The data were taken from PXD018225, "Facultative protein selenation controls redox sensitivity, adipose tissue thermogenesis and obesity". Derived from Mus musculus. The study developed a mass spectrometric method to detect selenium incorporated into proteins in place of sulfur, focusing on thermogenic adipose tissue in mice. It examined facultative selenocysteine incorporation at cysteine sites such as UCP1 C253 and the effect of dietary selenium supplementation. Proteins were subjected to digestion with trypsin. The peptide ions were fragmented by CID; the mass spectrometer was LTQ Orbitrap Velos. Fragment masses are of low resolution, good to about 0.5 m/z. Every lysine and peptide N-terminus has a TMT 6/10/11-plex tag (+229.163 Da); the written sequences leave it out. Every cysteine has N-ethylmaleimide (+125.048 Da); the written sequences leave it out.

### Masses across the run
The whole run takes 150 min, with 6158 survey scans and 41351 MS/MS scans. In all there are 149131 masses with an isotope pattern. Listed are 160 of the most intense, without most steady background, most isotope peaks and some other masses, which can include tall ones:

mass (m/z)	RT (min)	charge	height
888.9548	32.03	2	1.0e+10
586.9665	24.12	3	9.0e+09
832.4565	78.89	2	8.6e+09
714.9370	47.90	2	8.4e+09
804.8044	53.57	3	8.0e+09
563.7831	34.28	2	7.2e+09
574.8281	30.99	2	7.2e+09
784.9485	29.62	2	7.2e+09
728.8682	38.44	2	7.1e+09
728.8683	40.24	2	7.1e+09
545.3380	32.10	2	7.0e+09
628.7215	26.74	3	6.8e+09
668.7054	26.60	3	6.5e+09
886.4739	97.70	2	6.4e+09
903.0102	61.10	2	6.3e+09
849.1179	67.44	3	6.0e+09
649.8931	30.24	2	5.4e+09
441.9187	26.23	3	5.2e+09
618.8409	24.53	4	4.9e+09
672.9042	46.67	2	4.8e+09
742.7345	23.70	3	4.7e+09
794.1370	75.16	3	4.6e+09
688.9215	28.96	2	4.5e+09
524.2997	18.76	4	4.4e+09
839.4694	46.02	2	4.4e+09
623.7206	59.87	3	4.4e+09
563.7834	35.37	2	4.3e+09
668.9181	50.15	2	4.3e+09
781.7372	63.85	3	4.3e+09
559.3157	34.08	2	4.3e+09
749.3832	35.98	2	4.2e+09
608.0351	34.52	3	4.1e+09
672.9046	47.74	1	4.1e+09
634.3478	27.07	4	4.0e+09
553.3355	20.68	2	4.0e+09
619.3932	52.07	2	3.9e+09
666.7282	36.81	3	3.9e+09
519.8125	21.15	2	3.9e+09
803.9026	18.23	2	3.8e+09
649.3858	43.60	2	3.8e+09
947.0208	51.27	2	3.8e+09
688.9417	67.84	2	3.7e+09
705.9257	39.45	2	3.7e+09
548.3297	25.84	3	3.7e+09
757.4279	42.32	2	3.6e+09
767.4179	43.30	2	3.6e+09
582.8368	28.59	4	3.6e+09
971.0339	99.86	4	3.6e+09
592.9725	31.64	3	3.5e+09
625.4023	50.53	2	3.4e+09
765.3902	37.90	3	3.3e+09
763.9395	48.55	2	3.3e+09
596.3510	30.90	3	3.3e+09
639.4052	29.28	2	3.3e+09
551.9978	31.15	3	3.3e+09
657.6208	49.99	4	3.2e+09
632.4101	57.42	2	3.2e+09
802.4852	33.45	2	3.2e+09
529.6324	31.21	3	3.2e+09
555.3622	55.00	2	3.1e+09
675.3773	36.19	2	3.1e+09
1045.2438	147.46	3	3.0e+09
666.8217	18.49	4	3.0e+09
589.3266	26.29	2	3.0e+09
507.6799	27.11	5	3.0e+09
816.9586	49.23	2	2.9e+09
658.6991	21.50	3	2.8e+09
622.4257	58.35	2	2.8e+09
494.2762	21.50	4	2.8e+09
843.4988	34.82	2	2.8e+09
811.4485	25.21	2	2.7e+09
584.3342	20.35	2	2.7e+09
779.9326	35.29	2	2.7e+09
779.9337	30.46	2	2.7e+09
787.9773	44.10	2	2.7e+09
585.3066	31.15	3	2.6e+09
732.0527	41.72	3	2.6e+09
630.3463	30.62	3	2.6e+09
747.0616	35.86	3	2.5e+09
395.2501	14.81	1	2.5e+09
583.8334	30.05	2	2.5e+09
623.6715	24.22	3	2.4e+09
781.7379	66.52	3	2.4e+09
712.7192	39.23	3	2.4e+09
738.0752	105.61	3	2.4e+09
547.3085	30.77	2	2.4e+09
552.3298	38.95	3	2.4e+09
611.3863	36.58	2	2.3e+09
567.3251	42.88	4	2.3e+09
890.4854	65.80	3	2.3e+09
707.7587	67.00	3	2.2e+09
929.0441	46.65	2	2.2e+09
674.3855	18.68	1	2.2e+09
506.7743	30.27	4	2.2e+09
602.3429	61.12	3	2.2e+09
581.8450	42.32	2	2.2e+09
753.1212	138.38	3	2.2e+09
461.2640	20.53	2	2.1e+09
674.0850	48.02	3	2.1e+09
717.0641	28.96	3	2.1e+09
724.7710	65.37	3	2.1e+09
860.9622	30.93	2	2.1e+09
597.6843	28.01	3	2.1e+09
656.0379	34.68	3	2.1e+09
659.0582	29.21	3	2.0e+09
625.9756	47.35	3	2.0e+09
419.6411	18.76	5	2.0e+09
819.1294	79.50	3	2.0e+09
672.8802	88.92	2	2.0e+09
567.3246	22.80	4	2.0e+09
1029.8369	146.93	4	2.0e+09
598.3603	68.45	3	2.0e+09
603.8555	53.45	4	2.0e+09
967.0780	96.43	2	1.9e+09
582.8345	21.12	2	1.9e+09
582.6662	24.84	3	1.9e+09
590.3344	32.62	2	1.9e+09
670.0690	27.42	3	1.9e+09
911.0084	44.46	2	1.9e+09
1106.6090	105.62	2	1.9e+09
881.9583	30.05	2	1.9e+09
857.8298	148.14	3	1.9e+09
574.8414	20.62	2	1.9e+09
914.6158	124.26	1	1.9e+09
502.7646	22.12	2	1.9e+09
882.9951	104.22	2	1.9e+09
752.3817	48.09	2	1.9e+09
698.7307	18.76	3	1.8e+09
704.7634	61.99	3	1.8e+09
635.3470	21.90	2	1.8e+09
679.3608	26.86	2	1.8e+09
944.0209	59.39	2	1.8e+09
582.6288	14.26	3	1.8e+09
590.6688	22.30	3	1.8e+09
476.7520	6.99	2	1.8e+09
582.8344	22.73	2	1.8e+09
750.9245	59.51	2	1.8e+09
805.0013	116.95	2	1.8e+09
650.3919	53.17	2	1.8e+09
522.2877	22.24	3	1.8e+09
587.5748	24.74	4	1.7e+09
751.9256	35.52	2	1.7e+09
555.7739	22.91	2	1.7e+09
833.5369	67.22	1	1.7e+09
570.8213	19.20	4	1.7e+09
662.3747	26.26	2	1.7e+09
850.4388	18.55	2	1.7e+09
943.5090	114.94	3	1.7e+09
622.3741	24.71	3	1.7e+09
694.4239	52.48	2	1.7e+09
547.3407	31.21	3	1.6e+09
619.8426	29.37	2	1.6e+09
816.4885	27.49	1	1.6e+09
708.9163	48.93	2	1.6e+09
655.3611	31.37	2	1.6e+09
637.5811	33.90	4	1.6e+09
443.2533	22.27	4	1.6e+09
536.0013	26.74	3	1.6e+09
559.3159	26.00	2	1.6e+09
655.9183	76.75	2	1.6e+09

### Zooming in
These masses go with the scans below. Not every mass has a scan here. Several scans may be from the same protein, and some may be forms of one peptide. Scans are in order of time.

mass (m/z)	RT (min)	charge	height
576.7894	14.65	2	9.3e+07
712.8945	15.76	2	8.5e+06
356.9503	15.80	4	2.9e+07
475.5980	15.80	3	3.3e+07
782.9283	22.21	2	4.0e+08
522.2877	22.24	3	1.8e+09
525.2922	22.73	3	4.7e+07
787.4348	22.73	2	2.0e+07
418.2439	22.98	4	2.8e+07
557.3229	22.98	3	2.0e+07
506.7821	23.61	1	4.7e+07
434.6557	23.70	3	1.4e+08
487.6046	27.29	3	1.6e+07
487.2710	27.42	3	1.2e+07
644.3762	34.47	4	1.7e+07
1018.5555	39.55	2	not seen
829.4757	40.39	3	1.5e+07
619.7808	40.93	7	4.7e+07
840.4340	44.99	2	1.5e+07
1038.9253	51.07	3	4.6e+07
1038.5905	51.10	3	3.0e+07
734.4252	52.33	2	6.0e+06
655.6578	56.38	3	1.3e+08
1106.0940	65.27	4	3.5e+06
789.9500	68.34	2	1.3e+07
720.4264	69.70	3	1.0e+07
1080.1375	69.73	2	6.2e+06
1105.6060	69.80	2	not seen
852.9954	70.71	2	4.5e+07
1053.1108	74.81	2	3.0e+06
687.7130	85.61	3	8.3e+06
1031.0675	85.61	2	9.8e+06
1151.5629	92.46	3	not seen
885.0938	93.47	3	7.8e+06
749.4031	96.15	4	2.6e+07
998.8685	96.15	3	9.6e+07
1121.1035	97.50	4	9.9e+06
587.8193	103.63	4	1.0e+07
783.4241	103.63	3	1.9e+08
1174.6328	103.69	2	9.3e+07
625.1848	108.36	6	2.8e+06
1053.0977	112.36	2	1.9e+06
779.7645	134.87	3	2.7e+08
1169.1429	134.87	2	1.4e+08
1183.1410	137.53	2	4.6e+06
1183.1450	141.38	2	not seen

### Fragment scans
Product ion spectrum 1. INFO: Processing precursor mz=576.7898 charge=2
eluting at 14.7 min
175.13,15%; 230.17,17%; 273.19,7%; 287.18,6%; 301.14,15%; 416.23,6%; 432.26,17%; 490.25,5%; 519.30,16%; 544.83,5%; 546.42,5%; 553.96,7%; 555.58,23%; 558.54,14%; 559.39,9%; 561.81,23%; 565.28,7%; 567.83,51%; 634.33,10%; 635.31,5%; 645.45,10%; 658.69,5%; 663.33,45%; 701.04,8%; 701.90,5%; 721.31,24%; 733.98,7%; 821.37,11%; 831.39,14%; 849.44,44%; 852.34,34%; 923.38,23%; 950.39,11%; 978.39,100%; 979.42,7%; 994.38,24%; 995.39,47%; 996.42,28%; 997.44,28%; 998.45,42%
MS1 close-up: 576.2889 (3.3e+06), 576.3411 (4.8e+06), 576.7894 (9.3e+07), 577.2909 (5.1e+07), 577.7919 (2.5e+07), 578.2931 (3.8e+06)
Peptide call: AMSGSWER
ID confidence: 99%
Protein: Reticulophagy regulator 3 (Retreg3, Q9CQV4)
Peak identities: 175.13 = y1, 490.25 = y3, 634.33 = y5, 721.31 = y6, 852.34 = y7, 301.14 = b1, 432.26 = b2, 519.30 = b3, 663.33 = b5, 849.44 = b6, 978.39 = b7, 287.18 = y2-NH3, 831.39 = b6-H2O, 273.19 = a1, 567.83 = parent-H2O++, 979.42 = b7 isotope

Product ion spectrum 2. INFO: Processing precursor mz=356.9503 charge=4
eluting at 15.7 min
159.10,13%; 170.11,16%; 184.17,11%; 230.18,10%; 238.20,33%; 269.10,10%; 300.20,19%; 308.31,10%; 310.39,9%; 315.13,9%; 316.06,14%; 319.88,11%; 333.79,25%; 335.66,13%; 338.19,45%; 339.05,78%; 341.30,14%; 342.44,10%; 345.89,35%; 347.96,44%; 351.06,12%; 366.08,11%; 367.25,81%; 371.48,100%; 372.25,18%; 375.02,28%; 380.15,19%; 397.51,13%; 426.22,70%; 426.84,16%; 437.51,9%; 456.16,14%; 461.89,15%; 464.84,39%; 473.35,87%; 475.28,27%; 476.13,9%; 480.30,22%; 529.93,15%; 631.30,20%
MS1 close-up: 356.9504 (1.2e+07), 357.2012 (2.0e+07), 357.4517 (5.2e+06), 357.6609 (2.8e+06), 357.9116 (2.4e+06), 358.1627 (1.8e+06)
Peptide call: HLWQGVHYR
ID confidence: 99%
Protein: NAD(P)H oxidoreductase RTN4IP1, mitochondrial (Rtn4ip1, Q924D0)
Peak identities: 338.19 = y2, 475.28 = y3, 238.20 = y3++, 631.30 = y5, 380.15 = y6++, 473.35 = y7++, 529.93 = y8++, 367.25 = b1, 184.17 = b1++, 480.30 = b2, 333.79 = b3++, 426.22 = b5++, 316.06 = y5++ or y7+++, 159.10 = imm. W, 476.13 = y3 isotope

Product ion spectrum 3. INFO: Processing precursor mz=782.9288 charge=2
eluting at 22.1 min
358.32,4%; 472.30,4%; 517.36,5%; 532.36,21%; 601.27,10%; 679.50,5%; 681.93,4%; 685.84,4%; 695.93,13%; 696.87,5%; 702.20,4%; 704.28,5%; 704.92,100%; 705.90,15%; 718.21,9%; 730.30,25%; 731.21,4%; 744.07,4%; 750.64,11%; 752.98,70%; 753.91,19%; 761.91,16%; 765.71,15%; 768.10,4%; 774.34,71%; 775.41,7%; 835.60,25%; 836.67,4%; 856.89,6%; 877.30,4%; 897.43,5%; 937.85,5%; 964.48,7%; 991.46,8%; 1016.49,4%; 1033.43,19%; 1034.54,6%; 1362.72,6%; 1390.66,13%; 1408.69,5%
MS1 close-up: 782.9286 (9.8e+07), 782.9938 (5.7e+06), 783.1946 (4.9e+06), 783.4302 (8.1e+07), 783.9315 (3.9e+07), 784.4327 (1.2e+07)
Peptide call: QNEEFRPFIR
ID confidence: 99%
Protein: Protein RER1 (Rer1, Q9CQU3)
Peak identities: 532.36 = y4, 835.60 = y6, 964.48 = y7, 358.32 = b1, 472.30 = b2, 601.27 = b3, 730.30 = b4, 877.30 = b5, 1033.43 = b6, 517.36 = b6++, 1390.66 = b9, 695.93 = b9++, 1016.49 = b6-NH3, 702.20 = a4, 1362.72 = a9, 774.34 = parent-H2O++, 731.21 = b4 isotope, 836.67 = y6 isotope, 1034.54 = b6 isotope

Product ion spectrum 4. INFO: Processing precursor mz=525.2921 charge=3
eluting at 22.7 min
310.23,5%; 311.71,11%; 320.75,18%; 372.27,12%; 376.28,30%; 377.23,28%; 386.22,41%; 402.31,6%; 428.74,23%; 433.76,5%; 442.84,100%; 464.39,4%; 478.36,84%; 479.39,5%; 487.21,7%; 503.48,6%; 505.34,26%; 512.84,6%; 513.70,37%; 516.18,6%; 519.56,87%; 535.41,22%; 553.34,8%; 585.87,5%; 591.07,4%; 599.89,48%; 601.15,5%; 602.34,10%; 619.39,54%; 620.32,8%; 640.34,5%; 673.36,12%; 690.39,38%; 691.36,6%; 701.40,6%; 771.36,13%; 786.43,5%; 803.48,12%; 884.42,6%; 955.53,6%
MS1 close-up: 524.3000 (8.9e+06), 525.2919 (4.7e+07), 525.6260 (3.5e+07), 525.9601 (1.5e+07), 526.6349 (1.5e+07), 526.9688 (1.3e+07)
Peptide call: WHSMLANEK
ID confidence: 98%
Protein: SPRY domain-containing protein 4 (Spryd4, Q91WK1)
Peak identities: 376.28 = y1, 505.34 = y2, 619.39 = y3, 310.23 = y3++, 690.39 = y4, 803.48 = y5, 402.31 = y5++, 553.34 = b2, 640.34 = b3, 320.75 = b3++, 771.36 = b4, 386.22 = b4++, 884.42 = b5, 442.84 = b5++, 955.53 = b6, 478.36 = b6++, 535.41 = b7++, 599.89 = b8++, 487.21 = y2-H2O, 602.34 = y3-NH3, 673.36 = y4-NH3, 786.43 = y5-NH3, 311.71 = b3-H2O++, 433.76 = b5-H2O++, 519.56 = parent-H2O+++, 620.32 = y3 isotope, 691.36 = y4 isotope

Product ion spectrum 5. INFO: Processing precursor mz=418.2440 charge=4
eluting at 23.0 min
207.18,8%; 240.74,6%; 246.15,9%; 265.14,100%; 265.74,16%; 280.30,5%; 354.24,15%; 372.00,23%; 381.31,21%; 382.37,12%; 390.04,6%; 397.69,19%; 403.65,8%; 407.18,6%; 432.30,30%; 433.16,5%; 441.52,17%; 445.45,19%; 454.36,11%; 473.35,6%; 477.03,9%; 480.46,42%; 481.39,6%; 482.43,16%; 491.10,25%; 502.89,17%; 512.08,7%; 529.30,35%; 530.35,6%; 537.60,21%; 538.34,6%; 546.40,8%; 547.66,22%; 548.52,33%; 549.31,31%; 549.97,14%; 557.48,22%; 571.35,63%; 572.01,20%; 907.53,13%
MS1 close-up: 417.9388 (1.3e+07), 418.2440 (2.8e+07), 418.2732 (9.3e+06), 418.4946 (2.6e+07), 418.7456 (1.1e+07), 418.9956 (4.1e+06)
Peptide call: LHVQVTPHPWAR
ID confidence: 99%
Protein: Uncharacterized aarF domain-containing protein kinase 2 (Adck2, Q6NSR3)
Peak identities: 246.15 = y2, 432.30 = y3, 529.30 = y4, 265.14 = y4++, 482.43 = y8++, 546.40 = y9++, 397.69 = y10+++, 480.46 = b2, 240.74 = b2++, 354.24 = b4++, 403.65 = b5++, 907.53 = b6, 454.36 = b6++, 502.89 = b7++, 571.35 = b8++, 381.31 = b8+++, 473.35 = y8-H2O++, 445.45 = b6-H2O++, 433.16 = y3 isotope, 481.39 = b2 isotope, 530.35 = y4 isotope

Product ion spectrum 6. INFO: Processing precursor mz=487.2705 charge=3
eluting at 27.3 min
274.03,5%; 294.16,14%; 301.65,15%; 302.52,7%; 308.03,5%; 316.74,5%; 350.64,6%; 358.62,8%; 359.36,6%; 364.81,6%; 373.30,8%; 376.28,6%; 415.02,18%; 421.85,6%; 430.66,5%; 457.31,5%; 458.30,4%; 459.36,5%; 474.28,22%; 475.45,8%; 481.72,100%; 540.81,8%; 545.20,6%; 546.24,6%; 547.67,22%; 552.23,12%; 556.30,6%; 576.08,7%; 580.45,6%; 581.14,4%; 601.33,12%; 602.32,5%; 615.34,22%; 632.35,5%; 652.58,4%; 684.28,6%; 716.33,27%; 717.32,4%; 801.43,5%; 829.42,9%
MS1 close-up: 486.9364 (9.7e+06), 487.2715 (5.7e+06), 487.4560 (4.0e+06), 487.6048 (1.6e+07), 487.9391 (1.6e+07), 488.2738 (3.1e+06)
Peptide call: no reliable match

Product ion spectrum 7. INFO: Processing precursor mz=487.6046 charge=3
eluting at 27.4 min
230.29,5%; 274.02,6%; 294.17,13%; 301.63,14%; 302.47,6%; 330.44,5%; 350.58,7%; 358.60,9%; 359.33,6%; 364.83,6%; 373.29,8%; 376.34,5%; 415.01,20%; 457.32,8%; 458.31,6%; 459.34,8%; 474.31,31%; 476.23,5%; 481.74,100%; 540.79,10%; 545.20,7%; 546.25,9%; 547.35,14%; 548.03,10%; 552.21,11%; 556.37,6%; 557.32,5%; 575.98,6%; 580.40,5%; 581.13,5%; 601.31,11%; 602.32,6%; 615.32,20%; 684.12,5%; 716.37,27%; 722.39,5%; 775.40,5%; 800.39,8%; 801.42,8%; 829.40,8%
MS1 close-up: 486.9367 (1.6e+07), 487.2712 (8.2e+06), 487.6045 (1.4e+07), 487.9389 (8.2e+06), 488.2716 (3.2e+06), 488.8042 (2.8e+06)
Peptide call: none found

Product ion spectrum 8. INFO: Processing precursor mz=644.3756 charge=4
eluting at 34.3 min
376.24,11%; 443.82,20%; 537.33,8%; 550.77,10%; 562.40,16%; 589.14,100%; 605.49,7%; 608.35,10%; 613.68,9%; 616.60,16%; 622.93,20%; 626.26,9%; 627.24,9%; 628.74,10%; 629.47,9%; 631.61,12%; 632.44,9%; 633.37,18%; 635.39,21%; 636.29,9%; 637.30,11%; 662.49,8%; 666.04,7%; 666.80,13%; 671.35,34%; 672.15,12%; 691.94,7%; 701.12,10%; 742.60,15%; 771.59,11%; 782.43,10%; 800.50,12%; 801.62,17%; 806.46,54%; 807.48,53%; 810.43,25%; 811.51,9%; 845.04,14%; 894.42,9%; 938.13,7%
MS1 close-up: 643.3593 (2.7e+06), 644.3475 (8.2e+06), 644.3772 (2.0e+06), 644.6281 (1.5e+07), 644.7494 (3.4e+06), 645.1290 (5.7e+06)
Peptide call: KIADEKYNDTFWK
ID confidence: 98%
Protein: Endoplasmin (Hsp90b1, P08113)
Peak identities: 376.24 = y1, 562.40 = y2, 810.43 = y4, 845.04 = y9++, 938.13 = y11++, 771.59 = b3, 443.82 = b4++, 589.14 = b9+++, 622.93 = b10+++, 811.51 = y4 isotope

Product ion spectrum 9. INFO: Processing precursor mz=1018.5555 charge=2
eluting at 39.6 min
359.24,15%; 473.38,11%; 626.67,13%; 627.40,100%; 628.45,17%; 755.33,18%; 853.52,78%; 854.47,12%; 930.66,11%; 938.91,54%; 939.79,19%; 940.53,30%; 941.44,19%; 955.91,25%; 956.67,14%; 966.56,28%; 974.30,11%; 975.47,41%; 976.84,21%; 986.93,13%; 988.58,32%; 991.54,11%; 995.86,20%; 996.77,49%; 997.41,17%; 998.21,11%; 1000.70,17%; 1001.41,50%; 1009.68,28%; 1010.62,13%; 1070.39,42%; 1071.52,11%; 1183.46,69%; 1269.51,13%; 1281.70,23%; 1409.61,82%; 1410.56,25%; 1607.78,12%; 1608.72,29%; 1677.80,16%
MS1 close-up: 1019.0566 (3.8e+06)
Peptide call: EPLGEGEELPEPGPK
ID confidence: 99%
Protein: Ribonuclease H1 (Rnaseh1, O70338)
Peak identities: 473.38 = y2, 627.40 = y4, 853.52 = y6, 966.56 = y7, 1281.70 = y10, 1677.80 = y14, 359.24 = b1, 755.33 = b5, 1070.39 = b8, 1183.46 = b9, 1409.61 = b11, 1009.68 = parent-H2O++, 628.45 = y4 isotope, 854.47 = y6 isotope, 1071.52 = b8 isotope

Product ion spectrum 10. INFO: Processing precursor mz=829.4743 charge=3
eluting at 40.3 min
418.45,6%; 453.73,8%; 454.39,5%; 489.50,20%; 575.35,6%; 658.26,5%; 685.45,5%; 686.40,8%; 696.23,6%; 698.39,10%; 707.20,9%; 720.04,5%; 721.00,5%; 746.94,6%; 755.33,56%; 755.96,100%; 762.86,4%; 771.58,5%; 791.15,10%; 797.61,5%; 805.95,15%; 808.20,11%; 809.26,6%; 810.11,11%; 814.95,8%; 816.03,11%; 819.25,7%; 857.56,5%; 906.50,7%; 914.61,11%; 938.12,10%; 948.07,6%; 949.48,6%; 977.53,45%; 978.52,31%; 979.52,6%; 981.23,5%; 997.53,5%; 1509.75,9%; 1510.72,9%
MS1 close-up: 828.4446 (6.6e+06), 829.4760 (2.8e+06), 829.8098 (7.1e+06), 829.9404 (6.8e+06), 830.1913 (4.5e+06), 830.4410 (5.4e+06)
Peptide call: AVVAQHAAPPPGIVEIDSEK
ID confidence: 90%
Protein: AT-rich interactive domain-containing protein 2 (Arid2, E9Q7E2)
Peak identities: 949.48 = y6, 658.26 = y10++, 1509.75 = y12, 755.33 = y12++, 791.15 = y13++, 698.39 = b5, 418.45 = b6++, 906.50 = b7, 453.73 = b7++, 977.53 = b8, 489.50 = b8++, 720.04 = b13++, 948.07 = b17++, 575.35 = y3-NH3, 707.20 = y4 or y11++, 978.52 = b8 isotope, 1510.72 = y12 isotope

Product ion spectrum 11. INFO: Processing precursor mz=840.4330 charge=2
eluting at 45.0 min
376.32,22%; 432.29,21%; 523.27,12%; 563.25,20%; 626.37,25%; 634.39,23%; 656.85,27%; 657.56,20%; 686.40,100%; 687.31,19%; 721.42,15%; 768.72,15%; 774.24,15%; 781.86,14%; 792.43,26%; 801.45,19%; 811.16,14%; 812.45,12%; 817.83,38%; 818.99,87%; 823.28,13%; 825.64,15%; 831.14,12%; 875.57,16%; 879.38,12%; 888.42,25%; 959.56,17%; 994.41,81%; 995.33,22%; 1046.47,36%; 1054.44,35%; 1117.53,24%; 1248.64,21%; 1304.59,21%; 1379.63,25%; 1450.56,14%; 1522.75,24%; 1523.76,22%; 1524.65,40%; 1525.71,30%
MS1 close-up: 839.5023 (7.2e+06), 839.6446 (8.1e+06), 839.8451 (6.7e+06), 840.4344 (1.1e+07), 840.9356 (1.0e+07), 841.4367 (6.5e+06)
Peptide call: AMMASASDYFK
ID confidence: 99%
Protein: Kelch-like protein 9 (Klhl9, Q6ZPT1)
Peak identities: 376.32 = y1, 523.27 = y2, 686.40 = y3, 801.45 = y4, 888.42 = y5, 959.56 = y6, 1046.47 = y7, 1117.53 = y8, 1248.64 = y9, 1379.63 = y10, 432.29 = b2, 563.25 = b3, 634.39 = b4, 721.42 = b5, 792.43 = b6, 879.38 = b7, 994.41 = b8, 1304.59 = b10, 687.31 = y3 isotope, 995.33 = b8 isotope

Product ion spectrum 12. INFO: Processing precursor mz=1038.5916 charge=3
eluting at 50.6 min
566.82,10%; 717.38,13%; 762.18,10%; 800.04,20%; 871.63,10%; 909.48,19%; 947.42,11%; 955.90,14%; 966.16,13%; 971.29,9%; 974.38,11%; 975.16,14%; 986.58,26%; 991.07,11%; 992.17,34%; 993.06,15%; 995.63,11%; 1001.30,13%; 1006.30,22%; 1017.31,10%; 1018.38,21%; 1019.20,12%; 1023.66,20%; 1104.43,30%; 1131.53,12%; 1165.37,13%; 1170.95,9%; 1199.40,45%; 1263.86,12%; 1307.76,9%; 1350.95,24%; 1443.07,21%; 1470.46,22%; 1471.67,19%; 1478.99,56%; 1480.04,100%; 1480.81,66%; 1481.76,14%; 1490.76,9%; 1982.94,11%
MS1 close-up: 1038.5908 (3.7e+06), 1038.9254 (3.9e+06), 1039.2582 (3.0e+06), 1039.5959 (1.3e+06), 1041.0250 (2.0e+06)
Peptide call: ALSSEGKPYVTKEELYQNLTR
ID confidence: 99%
Protein: Spectrin alpha chain, non-erythrocytic 1 (Sptan1, P16546)
Peak identities: 1165.37 = y9, 762.18 = y10++, 1982.94 = y14, 992.17 = y14++, 1170.95 = y15++, 1199.40 = y16++, 800.04 = y16+++, 1263.86 = y17++, 1350.95 = y19++, 717.38 = b5, 1131.53 = b7, 566.82 = b7++, 1490.76 = b10, 975.16 = b12++, 1104.43 = b14++, 1470.46 = b20++, 1018.38 = y8-H2O, 966.16 = b12-H2O++, 1019.20 = y8-H2O isotope

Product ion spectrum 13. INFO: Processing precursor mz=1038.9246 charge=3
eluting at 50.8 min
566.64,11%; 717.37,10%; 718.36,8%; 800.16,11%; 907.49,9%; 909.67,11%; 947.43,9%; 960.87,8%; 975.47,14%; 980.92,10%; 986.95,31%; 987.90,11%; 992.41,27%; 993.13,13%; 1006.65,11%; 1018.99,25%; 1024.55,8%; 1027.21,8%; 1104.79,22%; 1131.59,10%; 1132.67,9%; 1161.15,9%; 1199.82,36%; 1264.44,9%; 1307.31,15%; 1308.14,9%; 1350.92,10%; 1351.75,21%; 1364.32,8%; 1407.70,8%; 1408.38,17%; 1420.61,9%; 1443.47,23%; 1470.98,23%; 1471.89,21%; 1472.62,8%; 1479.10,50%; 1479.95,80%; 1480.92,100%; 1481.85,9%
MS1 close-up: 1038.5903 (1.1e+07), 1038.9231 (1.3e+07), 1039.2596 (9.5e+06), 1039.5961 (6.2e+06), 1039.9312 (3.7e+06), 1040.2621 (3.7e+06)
Peptide call: ALSSEGKPYVTKEELYQNLTR as its M+1 isotope
ID confidence: 65%
Protein: Spectrin alpha chain, non-erythrocytic 1 (Sptan1, P16546), if the peptide is right
Peak identities: 907.49 = y7, 992.41 = y14++, 800.16 = y16+++, 1307.31 = y18++, 1350.92 = y19++, 1407.70 = y20++, 717.37 = b5, 1131.59 = b7, 566.64 = b7++, 975.47 = b12++, 1161.15 = b15++, 980.92 = b20+++, 1472.62 = b10-H2O

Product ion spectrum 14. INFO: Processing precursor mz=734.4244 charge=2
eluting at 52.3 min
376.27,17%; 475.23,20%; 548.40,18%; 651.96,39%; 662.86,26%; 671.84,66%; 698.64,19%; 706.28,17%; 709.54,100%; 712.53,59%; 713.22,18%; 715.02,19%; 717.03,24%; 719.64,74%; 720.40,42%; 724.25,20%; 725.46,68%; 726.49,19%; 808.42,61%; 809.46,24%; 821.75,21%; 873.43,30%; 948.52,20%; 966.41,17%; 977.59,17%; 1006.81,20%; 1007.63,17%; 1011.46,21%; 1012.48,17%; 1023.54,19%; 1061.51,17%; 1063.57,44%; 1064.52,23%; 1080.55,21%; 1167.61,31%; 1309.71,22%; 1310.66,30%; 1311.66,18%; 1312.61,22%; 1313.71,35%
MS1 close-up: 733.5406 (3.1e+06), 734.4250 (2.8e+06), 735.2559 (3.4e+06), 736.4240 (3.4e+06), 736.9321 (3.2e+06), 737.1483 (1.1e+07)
Peptide call: ASSFSGISILTR
ID confidence: 90%
Protein: R3H domain-containing protein 2 (R3hdm2, Q80TM6)
Peak identities: 1080.55 = y10, 1167.61 = y11, 475.23 = b3, 709.54 = b5, 966.41 = b8, 948.52 = b8-H2O, 1061.51 = b9-H2O, 725.46 = parent-H2O++

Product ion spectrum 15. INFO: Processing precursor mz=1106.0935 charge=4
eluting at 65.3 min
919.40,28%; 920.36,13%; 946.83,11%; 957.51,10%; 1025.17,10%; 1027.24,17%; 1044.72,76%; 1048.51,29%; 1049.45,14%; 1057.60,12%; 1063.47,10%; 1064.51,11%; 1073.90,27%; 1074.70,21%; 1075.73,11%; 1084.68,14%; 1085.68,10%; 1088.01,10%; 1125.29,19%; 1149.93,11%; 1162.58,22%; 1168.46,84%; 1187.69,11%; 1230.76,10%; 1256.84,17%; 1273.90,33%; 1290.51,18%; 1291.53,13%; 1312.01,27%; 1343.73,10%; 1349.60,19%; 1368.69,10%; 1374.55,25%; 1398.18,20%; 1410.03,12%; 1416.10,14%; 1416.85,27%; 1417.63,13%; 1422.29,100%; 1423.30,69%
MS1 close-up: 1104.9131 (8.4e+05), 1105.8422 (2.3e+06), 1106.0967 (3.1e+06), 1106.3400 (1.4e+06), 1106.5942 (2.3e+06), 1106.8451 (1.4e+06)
Peptide call: ANQNFDEIEGVRETSQVILRPGPSPNPTAVQNENLK as its M+1 isotope
ID confidence: 30%
Other possibilities: ANQNFDEIEGVRETSQVILRPGPSPNPTAVQN(+0.98)ENLK, probability 15%; ANQNFDEIEGVRETSQVILRPGPSPNPTAVQNEN(+0.98)LK, probability 10%; AN(+0.98)QNFDEIEGVRETSQVILRPGPSPNPTAVQNENLK, probability 10%
Protein: Kinase D-interacting substrate of 220 kDa (Kidins220, E9Q9B7), if the peptide is right
Peak identities under the best match: 1410.03 = y24++, 1044.72 = y27+++, 1168.46 = y30+++, 919.40 = b6, 1048.51 = b7, 1290.51 = b9, 957.51 = y6-NH3, 920.36 = b6 isotope, 1049.45 = b7 isotope, 1291.53 = b9 isotope

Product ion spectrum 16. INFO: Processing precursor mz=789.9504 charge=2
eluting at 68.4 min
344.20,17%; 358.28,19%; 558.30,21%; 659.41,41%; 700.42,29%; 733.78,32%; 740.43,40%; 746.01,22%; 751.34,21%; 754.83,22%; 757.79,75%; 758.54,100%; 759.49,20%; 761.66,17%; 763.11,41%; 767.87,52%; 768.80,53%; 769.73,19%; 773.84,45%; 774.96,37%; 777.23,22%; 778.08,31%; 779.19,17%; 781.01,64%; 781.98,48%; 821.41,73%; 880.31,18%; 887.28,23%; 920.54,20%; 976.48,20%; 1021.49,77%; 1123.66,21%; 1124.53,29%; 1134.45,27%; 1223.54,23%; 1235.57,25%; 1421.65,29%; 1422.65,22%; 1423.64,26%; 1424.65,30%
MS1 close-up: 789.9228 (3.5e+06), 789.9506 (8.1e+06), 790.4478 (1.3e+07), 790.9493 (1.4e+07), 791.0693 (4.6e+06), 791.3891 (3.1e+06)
Peptide call: NTITVPASFMLR
ID confidence: 90%
Protein: DDB1- and CUL4-associated factor 6 (Dcaf6, Q9DC22)
Peak identities: 821.41 = y7, 920.54 = y8, 1021.49 = y9, 1134.45 = y10, 1235.57 = y11, 344.20 = b1, 558.30 = b3, 659.41 = b4, 758.54 = b5, 740.43 = b5-H2O, 781.01 = parent-H2O++, 759.49 = b5 isotope

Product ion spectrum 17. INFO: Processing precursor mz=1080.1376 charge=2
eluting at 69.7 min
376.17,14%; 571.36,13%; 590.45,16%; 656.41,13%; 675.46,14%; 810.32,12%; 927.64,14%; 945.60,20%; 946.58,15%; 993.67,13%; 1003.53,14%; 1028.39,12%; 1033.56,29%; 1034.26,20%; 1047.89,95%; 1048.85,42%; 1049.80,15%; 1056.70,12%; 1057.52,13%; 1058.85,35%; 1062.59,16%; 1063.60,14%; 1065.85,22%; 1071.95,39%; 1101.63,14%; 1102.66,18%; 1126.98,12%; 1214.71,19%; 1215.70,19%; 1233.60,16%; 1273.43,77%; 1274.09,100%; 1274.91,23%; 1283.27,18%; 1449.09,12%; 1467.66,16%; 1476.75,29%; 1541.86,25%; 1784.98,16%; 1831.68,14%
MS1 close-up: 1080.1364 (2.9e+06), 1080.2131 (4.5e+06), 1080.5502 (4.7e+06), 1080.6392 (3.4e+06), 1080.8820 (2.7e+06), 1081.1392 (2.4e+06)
Peptide call: GPSGQGQFLIQQVTLK
ID confidence: 90%
Protein: Mannosyl-oligosaccharide glucosidase (Mogs, Q80UM7)
Peak identities: 376.17 = y1, 590.45 = y3, 945.60 = y6, 1058.85 = y7, 656.41 = b5, 1101.63 = b9, 1214.71 = b10, 927.64 = y6-H2O, 1541.86 = a13, 946.58 = y6 isotope

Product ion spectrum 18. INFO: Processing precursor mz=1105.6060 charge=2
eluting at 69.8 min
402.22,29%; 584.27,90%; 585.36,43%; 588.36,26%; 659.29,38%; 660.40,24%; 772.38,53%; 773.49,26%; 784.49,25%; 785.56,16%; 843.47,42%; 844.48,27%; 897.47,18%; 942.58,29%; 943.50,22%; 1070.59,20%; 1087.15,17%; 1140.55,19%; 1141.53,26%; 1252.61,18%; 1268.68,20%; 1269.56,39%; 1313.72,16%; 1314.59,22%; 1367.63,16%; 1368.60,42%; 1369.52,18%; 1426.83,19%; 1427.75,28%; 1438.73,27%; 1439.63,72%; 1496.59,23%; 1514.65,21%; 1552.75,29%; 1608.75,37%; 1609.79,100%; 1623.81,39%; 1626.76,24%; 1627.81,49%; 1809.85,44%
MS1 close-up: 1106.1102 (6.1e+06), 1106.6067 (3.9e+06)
Peptide call: GDSVALAVQNELSIPQSPR
ID confidence: 99%
Protein: Serine/threonine-protein kinase 16 (Stk16, O88697)
Peak identities: 584.27 = y5, 784.49 = y7, 897.47 = y8, 1140.55 = y10, 1268.68 = y11, 1367.63 = y12, 1438.73 = y13, 402.22 = b2, 588.36 = b4, 659.29 = b5, 772.38 = b6, 843.47 = b7, 942.58 = b8, 1070.59 = b9, 1313.72 = b11, 1426.83 = b12, 1626.76 = b14, 585.36 = y5 isotope, 773.49 = b6 isotope, 785.56 = y7 isotope, 844.48 = b7 isotope, 943.50 = b8 isotope

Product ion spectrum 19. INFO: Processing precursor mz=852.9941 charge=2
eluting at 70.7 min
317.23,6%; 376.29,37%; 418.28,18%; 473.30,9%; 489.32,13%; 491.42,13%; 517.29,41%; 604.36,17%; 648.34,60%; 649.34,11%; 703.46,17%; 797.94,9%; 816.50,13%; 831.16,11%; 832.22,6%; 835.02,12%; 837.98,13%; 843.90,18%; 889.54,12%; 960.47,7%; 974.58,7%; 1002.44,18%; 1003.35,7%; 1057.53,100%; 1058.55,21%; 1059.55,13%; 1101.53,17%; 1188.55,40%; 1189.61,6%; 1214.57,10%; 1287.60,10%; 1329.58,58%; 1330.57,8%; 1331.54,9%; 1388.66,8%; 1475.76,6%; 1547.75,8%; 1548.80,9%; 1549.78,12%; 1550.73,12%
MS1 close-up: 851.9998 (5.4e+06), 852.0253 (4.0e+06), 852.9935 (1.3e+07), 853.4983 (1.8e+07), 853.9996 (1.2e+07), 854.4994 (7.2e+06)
Peptide call: STVMPAWVIDK
ID confidence: 99%
Protein: NAD(P)H oxidoreductase RTN4IP1, mitochondrial (Rtn4ip1, Q924D0)
Peak identities: 376.29 = y1, 491.42 = y2, 604.36 = y3, 703.46 = y4, 889.54 = y5, 960.47 = y6, 1057.53 = y7, 1188.55 = y8, 1287.60 = y9, 1388.66 = y10, 317.23 = b1, 418.28 = b2, 517.29 = b3, 648.34 = b4, 816.50 = b6, 1002.44 = b7, 1101.53 = b8, 1214.57 = b9, 1329.58 = b10, 473.30 = y2-H2O, 489.32 = a3, 974.58 = a7, 843.90 = parent-H2O++, 649.34 = b4 isotope, 1003.35 = b7 isotope, 1058.55 = y7 isotope, 1189.61 = y8 isotope, 1330.57 = b10 isotope

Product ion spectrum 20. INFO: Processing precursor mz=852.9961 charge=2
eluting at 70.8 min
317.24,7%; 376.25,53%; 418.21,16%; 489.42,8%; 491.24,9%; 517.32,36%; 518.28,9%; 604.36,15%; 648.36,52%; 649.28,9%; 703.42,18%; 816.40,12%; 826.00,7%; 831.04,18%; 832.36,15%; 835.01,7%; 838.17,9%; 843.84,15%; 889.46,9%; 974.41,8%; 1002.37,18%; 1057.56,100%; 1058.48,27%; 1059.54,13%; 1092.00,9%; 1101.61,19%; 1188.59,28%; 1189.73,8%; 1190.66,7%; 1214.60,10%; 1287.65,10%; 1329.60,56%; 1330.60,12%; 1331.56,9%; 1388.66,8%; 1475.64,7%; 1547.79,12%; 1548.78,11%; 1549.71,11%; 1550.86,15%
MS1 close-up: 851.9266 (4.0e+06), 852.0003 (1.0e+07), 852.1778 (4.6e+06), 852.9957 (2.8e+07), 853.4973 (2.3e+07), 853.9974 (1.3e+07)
The same precursor as scan 19 and at about the same time. Recurring here: that scan's y2, y3, y4, y5, y7, y8, y9 and y10.
Peptide call: STVMPAWVIDK
ID confidence: 99%
Protein: NAD(P)H oxidoreductase RTN4IP1, mitochondrial (Rtn4ip1, Q924D0)
Peak identities: 376.25 = y1, 491.24 = y2, 604.36 = y3, 703.42 = y4, 889.46 = y5, 1057.56 = y7, 1188.59 = y8, 1287.65 = y9, 1388.66 = y10, 317.24 = b1, 418.21 = b2, 517.32 = b3, 648.36 = b4, 816.40 = b6, 1002.37 = b7, 1101.61 = b8, 1214.60 = b9, 1329.60 = b10, 489.42 = a3, 974.41 = a7, 843.84 = parent-H2O++, 518.28 = b3 isotope, 649.28 = b4 isotope, 1058.48 = y7 isotope, 1189.73 = y8 isotope, 1330.60 = b10 isotope

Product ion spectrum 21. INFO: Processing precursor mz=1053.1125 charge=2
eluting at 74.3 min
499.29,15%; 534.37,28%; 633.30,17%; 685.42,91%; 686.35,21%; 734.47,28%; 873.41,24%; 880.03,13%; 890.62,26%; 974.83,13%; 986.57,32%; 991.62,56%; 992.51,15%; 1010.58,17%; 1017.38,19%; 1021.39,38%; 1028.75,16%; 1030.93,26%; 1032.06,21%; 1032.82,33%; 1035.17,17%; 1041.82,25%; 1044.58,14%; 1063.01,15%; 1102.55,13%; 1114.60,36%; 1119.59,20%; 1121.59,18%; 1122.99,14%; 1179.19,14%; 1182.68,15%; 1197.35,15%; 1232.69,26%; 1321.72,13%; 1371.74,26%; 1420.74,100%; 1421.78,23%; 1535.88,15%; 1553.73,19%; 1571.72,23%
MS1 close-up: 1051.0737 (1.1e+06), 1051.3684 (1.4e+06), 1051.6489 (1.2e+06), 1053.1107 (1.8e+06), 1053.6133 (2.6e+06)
Peptide call: LGVADGMLQTGVTVGTK
ID confidence: 99%
Protein: NAD(P)H oxidoreductase RTN4IP1, mitochondrial (Rtn4ip1, Q924D0)
Peak identities: 534.37 = y3, 633.30 = y4, 734.47 = y5, 890.62 = y7, 991.62 = y8, 1119.59 = y9, 1232.69 = y10, 1420.74 = y12, 1535.88 = y13, 499.29 = b3, 685.42 = b5, 873.41 = b7, 986.57 = b8, 1114.60 = b9, 1371.74 = b12, 1571.72 = b14, 1102.55 = y9-NH3, 686.35 = b5 isotope, 992.51 = y8 isotope, 1421.78 = y12 isotope

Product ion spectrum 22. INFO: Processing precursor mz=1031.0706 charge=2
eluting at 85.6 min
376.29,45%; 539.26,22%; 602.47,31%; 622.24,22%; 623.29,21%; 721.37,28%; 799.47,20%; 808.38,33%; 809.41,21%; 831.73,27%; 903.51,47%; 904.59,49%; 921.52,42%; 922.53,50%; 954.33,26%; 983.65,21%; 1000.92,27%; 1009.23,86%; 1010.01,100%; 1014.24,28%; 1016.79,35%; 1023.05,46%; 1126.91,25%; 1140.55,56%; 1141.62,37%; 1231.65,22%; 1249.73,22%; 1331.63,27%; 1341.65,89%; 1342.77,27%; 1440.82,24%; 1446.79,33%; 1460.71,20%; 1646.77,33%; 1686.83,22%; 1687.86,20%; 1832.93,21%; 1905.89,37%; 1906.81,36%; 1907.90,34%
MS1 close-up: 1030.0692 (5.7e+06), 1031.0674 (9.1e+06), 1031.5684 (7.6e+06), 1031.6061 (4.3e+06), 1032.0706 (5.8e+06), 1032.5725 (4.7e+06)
Peptide call: YQTVSILPMEMYK
ID confidence: 99%
Protein: Disabled homolog 2-interacting protein (Dab2ip, Q3UHC7)
Peak identities: 376.29 = y1, 539.26 = y2, 799.47 = y4, 1140.55 = y7, 622.24 = b3, 721.37 = b4, 808.38 = b5, 921.52 = b6, 903.51 = b6-H2O, 1023.05 = parent-NH3++, 809.41 = b5 isotope, 1141.62 = y7 isotope

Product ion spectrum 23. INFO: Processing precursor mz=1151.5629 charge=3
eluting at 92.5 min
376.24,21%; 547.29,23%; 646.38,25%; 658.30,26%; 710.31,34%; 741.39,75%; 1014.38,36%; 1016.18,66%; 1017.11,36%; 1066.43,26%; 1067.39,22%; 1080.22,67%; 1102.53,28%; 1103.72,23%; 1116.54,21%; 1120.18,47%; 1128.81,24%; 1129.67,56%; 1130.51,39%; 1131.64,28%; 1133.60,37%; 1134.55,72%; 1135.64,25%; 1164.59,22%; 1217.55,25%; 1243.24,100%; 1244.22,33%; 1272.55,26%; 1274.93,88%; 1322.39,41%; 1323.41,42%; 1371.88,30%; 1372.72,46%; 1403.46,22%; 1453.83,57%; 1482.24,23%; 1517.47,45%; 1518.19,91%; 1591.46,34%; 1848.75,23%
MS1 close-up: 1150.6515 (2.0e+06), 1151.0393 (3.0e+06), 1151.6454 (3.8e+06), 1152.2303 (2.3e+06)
Peptide call: VAEDLESEGLMAEEVQAVQQQEVYGAM(+15.99)PR as its M+1 isotope
ID confidence: 60%
Other possibilities: VAEDLESEGLMAEEVQAVQQQEVYGAMP(+15.99)R as its M+1 isotope, probability 20%; VAEDLESEGLMAEEVQAVQQ(+0.98)QEVYGAM(+15.99)PR, probability 5%
Protein: Spectrin alpha chain, non-erythrocytic 1 (Sptan1, P16546)
Peak identities under the best match: 547.29 = y5, 710.31 = y6, 1066.43 = y9, 1848.75 = y16, 1102.53 = b8, 1272.55 = b10, 1016.18 = b17++, 1129.67 = b19++, 1371.88 = b23++, 1517.47 = b26++, 1322.39 = b22++ or y11, 1403.46 = b11 or y12-H2O, 1067.39 = y9 isotope, 1103.72 = b8 isotope

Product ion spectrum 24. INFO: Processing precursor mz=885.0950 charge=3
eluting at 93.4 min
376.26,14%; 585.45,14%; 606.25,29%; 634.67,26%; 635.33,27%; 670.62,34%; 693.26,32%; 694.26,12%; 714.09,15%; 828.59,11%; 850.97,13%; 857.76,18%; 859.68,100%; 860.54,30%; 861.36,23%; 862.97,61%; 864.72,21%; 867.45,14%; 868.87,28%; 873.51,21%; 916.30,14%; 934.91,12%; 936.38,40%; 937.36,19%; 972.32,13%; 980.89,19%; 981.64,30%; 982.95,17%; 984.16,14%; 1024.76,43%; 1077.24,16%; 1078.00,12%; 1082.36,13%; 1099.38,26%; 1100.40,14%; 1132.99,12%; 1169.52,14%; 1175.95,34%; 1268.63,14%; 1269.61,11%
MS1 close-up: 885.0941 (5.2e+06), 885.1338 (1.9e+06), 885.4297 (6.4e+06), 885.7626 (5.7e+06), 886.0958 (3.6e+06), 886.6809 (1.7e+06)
Peptide call: LTESPCALVASQYGWSGNMER
ID confidence: 90%
Protein: Endoplasmin (Hsp90b1, P08113)
Peak identities: 606.25 = y5, 693.26 = y6, 936.38 = y8, 1099.38 = y9, 1169.52 = b8, 585.45 = b8++, 1268.63 = b9, 670.62 = b10++, 714.09 = b11++, 859.68 = b13++, 980.89 = b15++, 1024.76 = b16++, 1175.95 = b19++, 1082.36 = y9-NH3, 694.26 = y6 isotope, 937.36 = y8 isotope, 1100.40 = y9 isotope, 1269.61 = b9 isotope

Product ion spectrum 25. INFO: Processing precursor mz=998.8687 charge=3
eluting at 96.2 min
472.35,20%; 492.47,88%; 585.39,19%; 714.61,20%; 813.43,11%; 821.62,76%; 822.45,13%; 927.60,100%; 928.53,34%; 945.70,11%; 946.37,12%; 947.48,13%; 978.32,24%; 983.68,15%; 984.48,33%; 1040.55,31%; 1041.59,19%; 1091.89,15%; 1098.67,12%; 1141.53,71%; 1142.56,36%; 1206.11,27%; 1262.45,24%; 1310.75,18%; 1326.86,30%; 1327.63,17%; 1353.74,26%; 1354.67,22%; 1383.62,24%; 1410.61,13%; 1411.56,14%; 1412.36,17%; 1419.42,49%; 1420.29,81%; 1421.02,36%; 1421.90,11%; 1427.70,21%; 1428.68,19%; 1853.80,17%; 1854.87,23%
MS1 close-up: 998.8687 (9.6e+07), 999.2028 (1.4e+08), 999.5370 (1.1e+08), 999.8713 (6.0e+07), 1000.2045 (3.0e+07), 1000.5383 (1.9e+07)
Peptide call: LEICNLTPDTLTCDSYKK
ID confidence: 99%
Protein: Calpain-2 catalytic subunit (Capn2, O08529)
Peak identities: 983.68 = y4, 492.47 = y4++, 1098.67 = y5, 1427.70 = y7, 714.61 = y7++, 821.62 = y9++, 1853.80 = y11, 978.32 = y12++, 1091.89 = y14++, 1262.45 = y16++, 472.35 = b2, 585.39 = b3, 813.43 = b4, 1040.55 = b6, 1141.53 = b7, 1353.74 = b9, 927.60 = b5 or y11++, 1326.86 = y6 or y17++, 1041.59 = b6 isotope, 1142.56 = b7 isotope, 1354.67 = b9 isotope, 1428.68 = y7 isotope, 1854.87 = y11 isotope

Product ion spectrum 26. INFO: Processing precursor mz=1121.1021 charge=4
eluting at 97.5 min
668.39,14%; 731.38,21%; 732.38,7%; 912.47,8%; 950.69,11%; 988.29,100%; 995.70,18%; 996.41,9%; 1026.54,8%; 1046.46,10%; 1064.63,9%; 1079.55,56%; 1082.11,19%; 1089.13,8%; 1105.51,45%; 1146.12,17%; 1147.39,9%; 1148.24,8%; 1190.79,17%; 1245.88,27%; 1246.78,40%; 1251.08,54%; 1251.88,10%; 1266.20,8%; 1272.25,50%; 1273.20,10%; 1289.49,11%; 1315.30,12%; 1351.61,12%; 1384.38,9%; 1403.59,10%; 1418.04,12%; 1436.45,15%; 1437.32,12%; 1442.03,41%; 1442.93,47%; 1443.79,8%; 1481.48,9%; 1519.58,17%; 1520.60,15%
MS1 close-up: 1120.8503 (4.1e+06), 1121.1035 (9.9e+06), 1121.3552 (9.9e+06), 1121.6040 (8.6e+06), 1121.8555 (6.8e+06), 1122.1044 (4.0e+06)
Peptide call: TVWDWELMNDIKPIWQRPSKEVEEDEYK as its M+1 isotope
ID confidence: 85%
Protein: Endoplasmin (Hsp90b1, P08113)
Peak identities: 668.39 = y3, 912.47 = y5, 1481.48 = y18++, 988.29 = y18+++, 1026.54 = y19+++, 1064.63 = y20+++, 1251.08 = y24+++, 731.38 = b4, 1046.46 = b6, 1519.58 = b10, 995.70 = b12++, 1147.39 = b22+++, 1384.38 = b18++ or y27+++, 732.38 = b4 isotope, 1520.60 = b10 isotope

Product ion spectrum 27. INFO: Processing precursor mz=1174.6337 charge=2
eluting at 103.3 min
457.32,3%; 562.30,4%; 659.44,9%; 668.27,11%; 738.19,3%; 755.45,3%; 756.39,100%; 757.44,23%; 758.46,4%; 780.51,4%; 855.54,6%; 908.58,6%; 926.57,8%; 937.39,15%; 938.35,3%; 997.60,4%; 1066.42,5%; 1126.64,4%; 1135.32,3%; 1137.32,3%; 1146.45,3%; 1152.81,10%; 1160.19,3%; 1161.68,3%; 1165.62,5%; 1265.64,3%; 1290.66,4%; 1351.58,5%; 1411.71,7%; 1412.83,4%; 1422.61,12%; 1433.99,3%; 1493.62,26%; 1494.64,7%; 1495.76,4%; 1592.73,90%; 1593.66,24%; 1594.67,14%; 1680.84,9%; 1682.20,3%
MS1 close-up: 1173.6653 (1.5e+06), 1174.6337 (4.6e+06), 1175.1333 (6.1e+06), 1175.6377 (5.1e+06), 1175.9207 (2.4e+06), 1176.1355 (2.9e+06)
Peptide call: YFQPGDEVWAAVPPWK
ID confidence: 99%
Protein: NAD(P)H oxidoreductase RTN4IP1, mitochondrial (Rtn4ip1, Q924D0)
Peak identities: 562.30 = y2, 659.44 = y3, 756.39 = y4, 855.54 = y5, 926.57 = y6, 997.60 = y7, 1411.71 = y10, 1680.84 = y13, 668.27 = b3, 937.39 = b6, 1066.42 = b7, 1351.58 = b9, 1422.61 = b10, 1493.62 = b11, 1592.73 = b12, 908.58 = y6-H2O, 1265.64 = y9-NH3, 757.44 = y4 isotope, 938.35 = b6 isotope, 1412.83 = y10 isotope, 1494.64 = b11 isotope, 1593.66 = b12 isotope

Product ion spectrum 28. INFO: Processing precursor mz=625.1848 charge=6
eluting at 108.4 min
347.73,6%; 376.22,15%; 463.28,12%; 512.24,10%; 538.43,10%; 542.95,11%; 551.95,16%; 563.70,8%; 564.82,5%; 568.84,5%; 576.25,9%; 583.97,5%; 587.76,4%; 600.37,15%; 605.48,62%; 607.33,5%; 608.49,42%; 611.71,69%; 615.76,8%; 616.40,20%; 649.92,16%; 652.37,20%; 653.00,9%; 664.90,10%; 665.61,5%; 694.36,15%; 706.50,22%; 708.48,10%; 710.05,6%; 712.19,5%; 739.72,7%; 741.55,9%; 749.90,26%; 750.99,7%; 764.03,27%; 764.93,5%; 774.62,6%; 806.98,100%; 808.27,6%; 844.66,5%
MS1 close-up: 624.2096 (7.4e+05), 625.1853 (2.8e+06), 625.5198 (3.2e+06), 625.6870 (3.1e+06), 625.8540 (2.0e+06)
Peptide call: AAHANPPTLLLPVVHMLEGHDPDDLAFLRK
ID confidence: 90%
Protein: Mannosyl-oligosaccharide glucosidase (Mogs, Q80UM7)
Peak identities: 376.22 = y1, 652.37 = y9++, 710.05 = y10++, 708.48 = y16+++, 741.55 = y17+++, 694.36 = b5, 347.73 = b5++, 551.95 = b9++, 608.49 = b10++, 664.90 = b11++, 806.98 = y19+++ or y12++

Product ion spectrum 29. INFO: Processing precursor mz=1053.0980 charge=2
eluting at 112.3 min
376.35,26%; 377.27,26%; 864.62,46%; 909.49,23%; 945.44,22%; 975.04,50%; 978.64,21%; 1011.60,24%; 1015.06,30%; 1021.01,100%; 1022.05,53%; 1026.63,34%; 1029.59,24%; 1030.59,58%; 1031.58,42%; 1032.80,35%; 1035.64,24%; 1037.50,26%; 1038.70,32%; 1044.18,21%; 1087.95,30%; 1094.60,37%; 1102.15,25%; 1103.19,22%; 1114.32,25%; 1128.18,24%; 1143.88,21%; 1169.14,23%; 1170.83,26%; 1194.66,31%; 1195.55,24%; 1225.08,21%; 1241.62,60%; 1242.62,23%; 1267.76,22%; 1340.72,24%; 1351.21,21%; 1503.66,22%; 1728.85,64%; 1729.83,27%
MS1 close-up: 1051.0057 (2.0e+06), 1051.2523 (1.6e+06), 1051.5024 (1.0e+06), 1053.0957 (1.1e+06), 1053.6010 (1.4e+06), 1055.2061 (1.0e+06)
Peptide call: FPQYVFGQAFTTLK
ID confidence: 99%
Protein: D-aspartate oxidase (Ddo, Q922Z0)
Peak identities: 376.35 = y1, 909.49 = y6, 1037.50 = y7, 1094.60 = y8, 1241.62 = y9, 1340.72 = y10, 1503.66 = y11, 1728.85 = y13, 377.27 = b1, 864.62 = b5, 1011.60 = b6, 1267.76 = b9, 1044.18 = parent-H2O++, 1242.62 = y9 isotope

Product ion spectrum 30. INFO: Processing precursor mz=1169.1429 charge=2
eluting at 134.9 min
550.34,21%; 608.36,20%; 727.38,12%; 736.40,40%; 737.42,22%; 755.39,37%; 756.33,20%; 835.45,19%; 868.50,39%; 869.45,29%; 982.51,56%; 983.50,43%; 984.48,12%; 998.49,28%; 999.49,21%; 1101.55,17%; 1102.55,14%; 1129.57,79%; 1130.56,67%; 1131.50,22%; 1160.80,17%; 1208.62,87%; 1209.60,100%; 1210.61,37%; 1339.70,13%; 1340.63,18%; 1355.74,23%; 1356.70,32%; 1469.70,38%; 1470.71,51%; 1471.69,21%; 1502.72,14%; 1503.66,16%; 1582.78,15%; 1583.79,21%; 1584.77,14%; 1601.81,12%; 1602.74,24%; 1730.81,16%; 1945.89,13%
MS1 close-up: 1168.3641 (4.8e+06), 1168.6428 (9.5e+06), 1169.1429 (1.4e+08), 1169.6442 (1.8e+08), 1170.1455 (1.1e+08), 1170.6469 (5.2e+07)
Peptide call: YSQFINFPIYVWSSK
ID confidence: 99%
Protein: Endoplasmin (Hsp90b1, P08113)
Peak identities: 550.34 = y3, 736.40 = y4, 835.45 = y5, 998.49 = y6, 1208.62 = y8, 1355.74 = y9, 1469.70 = y10, 1582.78 = y11, 608.36 = b3, 755.39 = b4, 868.50 = b5, 982.51 = b6, 1129.57 = b7, 1339.70 = b9, 1502.72 = b10, 1601.81 = b11, 1209.60 = b8-NH3, 1583.79 = b11-H2O, 727.38 = a4, 1101.55 = a7, 756.33 = b4 isotope, 983.50 = b6 isotope, 999.49 = y6 isotope, 1130.56 = b7 isotope, 1210.61 = b8-NH3 isotope, 1503.66 = b10 isotope

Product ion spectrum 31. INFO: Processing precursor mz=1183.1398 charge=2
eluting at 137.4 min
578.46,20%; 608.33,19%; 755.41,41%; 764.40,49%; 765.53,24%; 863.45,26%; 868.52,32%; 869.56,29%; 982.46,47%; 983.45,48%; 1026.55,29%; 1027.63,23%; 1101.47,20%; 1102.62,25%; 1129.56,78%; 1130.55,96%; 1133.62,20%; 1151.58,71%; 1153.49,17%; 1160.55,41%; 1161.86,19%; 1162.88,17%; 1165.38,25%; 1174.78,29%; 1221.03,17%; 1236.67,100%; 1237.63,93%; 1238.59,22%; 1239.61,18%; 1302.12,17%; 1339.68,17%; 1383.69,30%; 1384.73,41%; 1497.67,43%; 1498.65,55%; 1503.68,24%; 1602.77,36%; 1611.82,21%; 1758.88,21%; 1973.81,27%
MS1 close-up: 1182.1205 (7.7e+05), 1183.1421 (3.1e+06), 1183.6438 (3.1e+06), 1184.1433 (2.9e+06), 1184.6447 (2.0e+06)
Against scan 30, the neutral mass is about 27.99 Da heavier. Recurring here: scan 30's b3, b4, b5, b6, b7 and b9. Shifted by that mass: that scan's y3 to 578.46, y4 to 764.40, y5 to 863.45, y6 to 1026.55, y8 to 1236.67.
Peptide call: YSQFINFPIYVWS(+27.99)SK
ID confidence: 50%
Other possibilities: YSQFINFPIYVWSS(+27.99)K, probability 40%
Protein: Endoplasmin (Hsp90b1, P08113)
Peak identities under the best match: 578.46 = y3, 764.40 = y4, 863.45 = y5, 1026.55 = y6, 1236.67 = y8, 1383.69 = y9, 1497.67 = y10, 608.33 = b3, 755.41 = b4, 868.52 = b5, 982.46 = b6, 1129.56 = b7, 1339.68 = b9, 765.53 = y4 isotope, 1027.63 = y6 isotope, 1237.63 = y8 isotope

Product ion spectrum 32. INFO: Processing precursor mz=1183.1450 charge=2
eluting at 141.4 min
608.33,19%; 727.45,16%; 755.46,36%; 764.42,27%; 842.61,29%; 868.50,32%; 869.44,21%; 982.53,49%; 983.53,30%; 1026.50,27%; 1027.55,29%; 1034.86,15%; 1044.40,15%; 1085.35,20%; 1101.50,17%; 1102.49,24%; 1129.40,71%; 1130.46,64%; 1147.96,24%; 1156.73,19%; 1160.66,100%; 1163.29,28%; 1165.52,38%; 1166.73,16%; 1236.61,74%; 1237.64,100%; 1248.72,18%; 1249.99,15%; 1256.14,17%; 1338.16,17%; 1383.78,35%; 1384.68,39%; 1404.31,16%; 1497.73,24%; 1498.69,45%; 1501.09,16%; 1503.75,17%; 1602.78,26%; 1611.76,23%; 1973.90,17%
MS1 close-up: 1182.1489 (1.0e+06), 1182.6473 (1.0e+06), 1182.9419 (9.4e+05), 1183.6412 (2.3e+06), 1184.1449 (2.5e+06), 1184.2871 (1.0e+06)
Peptide call: YSQFINFPIYVWS(+27.99)SK
ID confidence: 50%
Other possibilities: YSQFINFPIYVWSS(+27.99)K, probability 40%
Protein: Endoplasmin (Hsp90b1, P08113)
Peak identities under the best match: 764.42 = y4, 1026.50 = y6, 1236.61 = y8, 1383.78 = y9, 1497.73 = y10, 608.33 = b3, 755.46 = b4, 868.50 = b5, 982.53 = b6, 727.45 = a4, 869.44 = b5 isotope, 983.53 = b6 isotope

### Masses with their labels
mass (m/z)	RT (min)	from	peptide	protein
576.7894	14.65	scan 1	AMSGSWER	Retreg3
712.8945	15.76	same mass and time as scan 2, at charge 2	HLWQGVHYR	Rtn4ip1
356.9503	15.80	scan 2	HLWQGVHYR	Rtn4ip1
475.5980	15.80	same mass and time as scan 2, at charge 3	HLWQGVHYR	Rtn4ip1
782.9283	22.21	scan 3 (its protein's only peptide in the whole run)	QNEEFRPFIR	Rer1 (rests on one peptide)
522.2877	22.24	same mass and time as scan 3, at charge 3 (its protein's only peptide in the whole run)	QNEEFRPFIR	Rer1 (rests on one peptide)
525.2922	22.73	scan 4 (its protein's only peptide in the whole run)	WHSMLANEK	Spryd4 (rests on one peptide)
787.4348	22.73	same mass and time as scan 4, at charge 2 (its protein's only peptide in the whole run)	WHSMLANEK	Spryd4 (rests on one peptide)
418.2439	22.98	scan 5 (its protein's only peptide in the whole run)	LHVQVTPHPWAR	Adck2 (rests on one peptide)
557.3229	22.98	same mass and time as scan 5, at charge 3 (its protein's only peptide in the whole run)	LHVQVTPHPWAR	Adck2 (rests on one peptide)
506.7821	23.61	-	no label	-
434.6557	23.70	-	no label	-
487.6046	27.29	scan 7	no label	-
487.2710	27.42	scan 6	no label	-
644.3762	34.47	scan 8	KIADEKYNDTFWK	Hsp90b1
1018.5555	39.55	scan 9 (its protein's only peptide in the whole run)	EPLGEGEELPEPGPK	Rnaseh1 (rests on one peptide)
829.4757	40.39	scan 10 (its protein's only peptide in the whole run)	AVVAQHAAPPPGIVEIDSEK	Arid2 (rests on one peptide)
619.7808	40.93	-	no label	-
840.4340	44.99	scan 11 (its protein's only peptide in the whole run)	AMMASASDYFK	Klhl9 (rests on one peptide)
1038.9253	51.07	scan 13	ALSSEGKPYVTKEELYQNLTR as its M+1 isotope (uncertain)	Sptan1, if the peptide is right
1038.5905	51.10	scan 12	ALSSEGKPYVTKEELYQNLTR	Sptan1
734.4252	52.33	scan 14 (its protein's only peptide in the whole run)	ASSFSGISILTR	R3hdm2 (rests on one peptide)
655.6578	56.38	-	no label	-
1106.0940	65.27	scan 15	ANQNFDEIEGVRETSQVILRPGPSPNPTAVQNENLK as its M+1 isotope (only a guess)	Kidins220, if the peptide is right
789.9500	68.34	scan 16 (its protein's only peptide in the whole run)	NTITVPASFMLR	Dcaf6 (rests on one peptide)
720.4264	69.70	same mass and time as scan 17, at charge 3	GPSGQGQFLIQQVTLK	Mogs
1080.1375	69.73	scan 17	GPSGQGQFLIQQVTLK	Mogs
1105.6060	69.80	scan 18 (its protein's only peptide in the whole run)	GDSVALAVQNELSIPQSPR	Stk16 (rests on one peptide)
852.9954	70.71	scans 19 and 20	STVMPAWVIDK	Rtn4ip1
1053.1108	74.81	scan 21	LGVADGMLQTGVTVGTK	Rtn4ip1
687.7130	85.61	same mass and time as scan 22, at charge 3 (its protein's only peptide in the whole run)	YQTVSILPMEMYK	Dab2ip (rests on one peptide)
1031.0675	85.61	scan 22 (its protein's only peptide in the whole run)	YQTVSILPMEMYK	Dab2ip (rests on one peptide)
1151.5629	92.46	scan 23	VAEDLESEGLMAEEVQAVQQQEVYGAM(+15.99)PR as its M+1 isotope (modification uncertain)	Sptan1
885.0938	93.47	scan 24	LTESPCALVASQYGWSGNMER	Hsp90b1
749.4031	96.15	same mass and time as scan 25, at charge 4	LEICNLTPDTLTCDSYKK	Capn2
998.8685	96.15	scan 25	LEICNLTPDTLTCDSYKK	Capn2
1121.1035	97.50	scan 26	TVWDWELMNDIKPIWQRPSKEVEEDEYK as its M+1 isotope	Hsp90b1
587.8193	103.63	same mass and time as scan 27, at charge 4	YFQPGDEVWAAVPPWK	Rtn4ip1
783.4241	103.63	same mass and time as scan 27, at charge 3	YFQPGDEVWAAVPPWK	Rtn4ip1
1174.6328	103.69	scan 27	YFQPGDEVWAAVPPWK	Rtn4ip1
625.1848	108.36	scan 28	AAHANPPTLLLPVVHMLEGHDPDDLAFLRK	Mogs
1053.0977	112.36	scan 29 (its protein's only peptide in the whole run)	FPQYVFGQAFTTLK	Ddo (rests on one peptide)
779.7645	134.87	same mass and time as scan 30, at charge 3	YSQFINFPIYVWSSK	Hsp90b1
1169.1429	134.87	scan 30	YSQFINFPIYVWSSK	Hsp90b1
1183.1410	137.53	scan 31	YSQFINFPIYVWS(+27.99)SK (site uncertain)	Hsp90b1
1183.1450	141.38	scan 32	YSQFINFPIYVWS(+27.99)SK (site uncertain)	Hsp90b1

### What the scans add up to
- Scans 2, 19, 20, 21 and 27: 4 peptides of NAD(P)H oxidoreductase RTN4IP1, mitochondrial (Rtn4ip1, Q924D0). These scans cover residues 40-50, 136-151, 311-327 and 331-339 of its 396 residues.
- Scans 8, 24, 26, 30, 31 and 32: 4 peptides of Endoplasmin (Hsp90b1, P08113). These scans cover residues 271-285, 329-356, 474-486 and 640-660 of its 802 residues.
- Scans 12 and 23: 2 peptides of Spectrin alpha chain, non-erythrocytic 1 (Sptan1, P16546). These scans cover residues 1153-1181 and 2415-2435 of its 2472 residues. Scan 13 may belong here too.
- Scans 17 and 28: 2 peptides of Mannosyl-oligosaccharide glucosidase (Mogs, Q80UM7). These scans cover residues 309-324 and 504-533 of its 834 residues.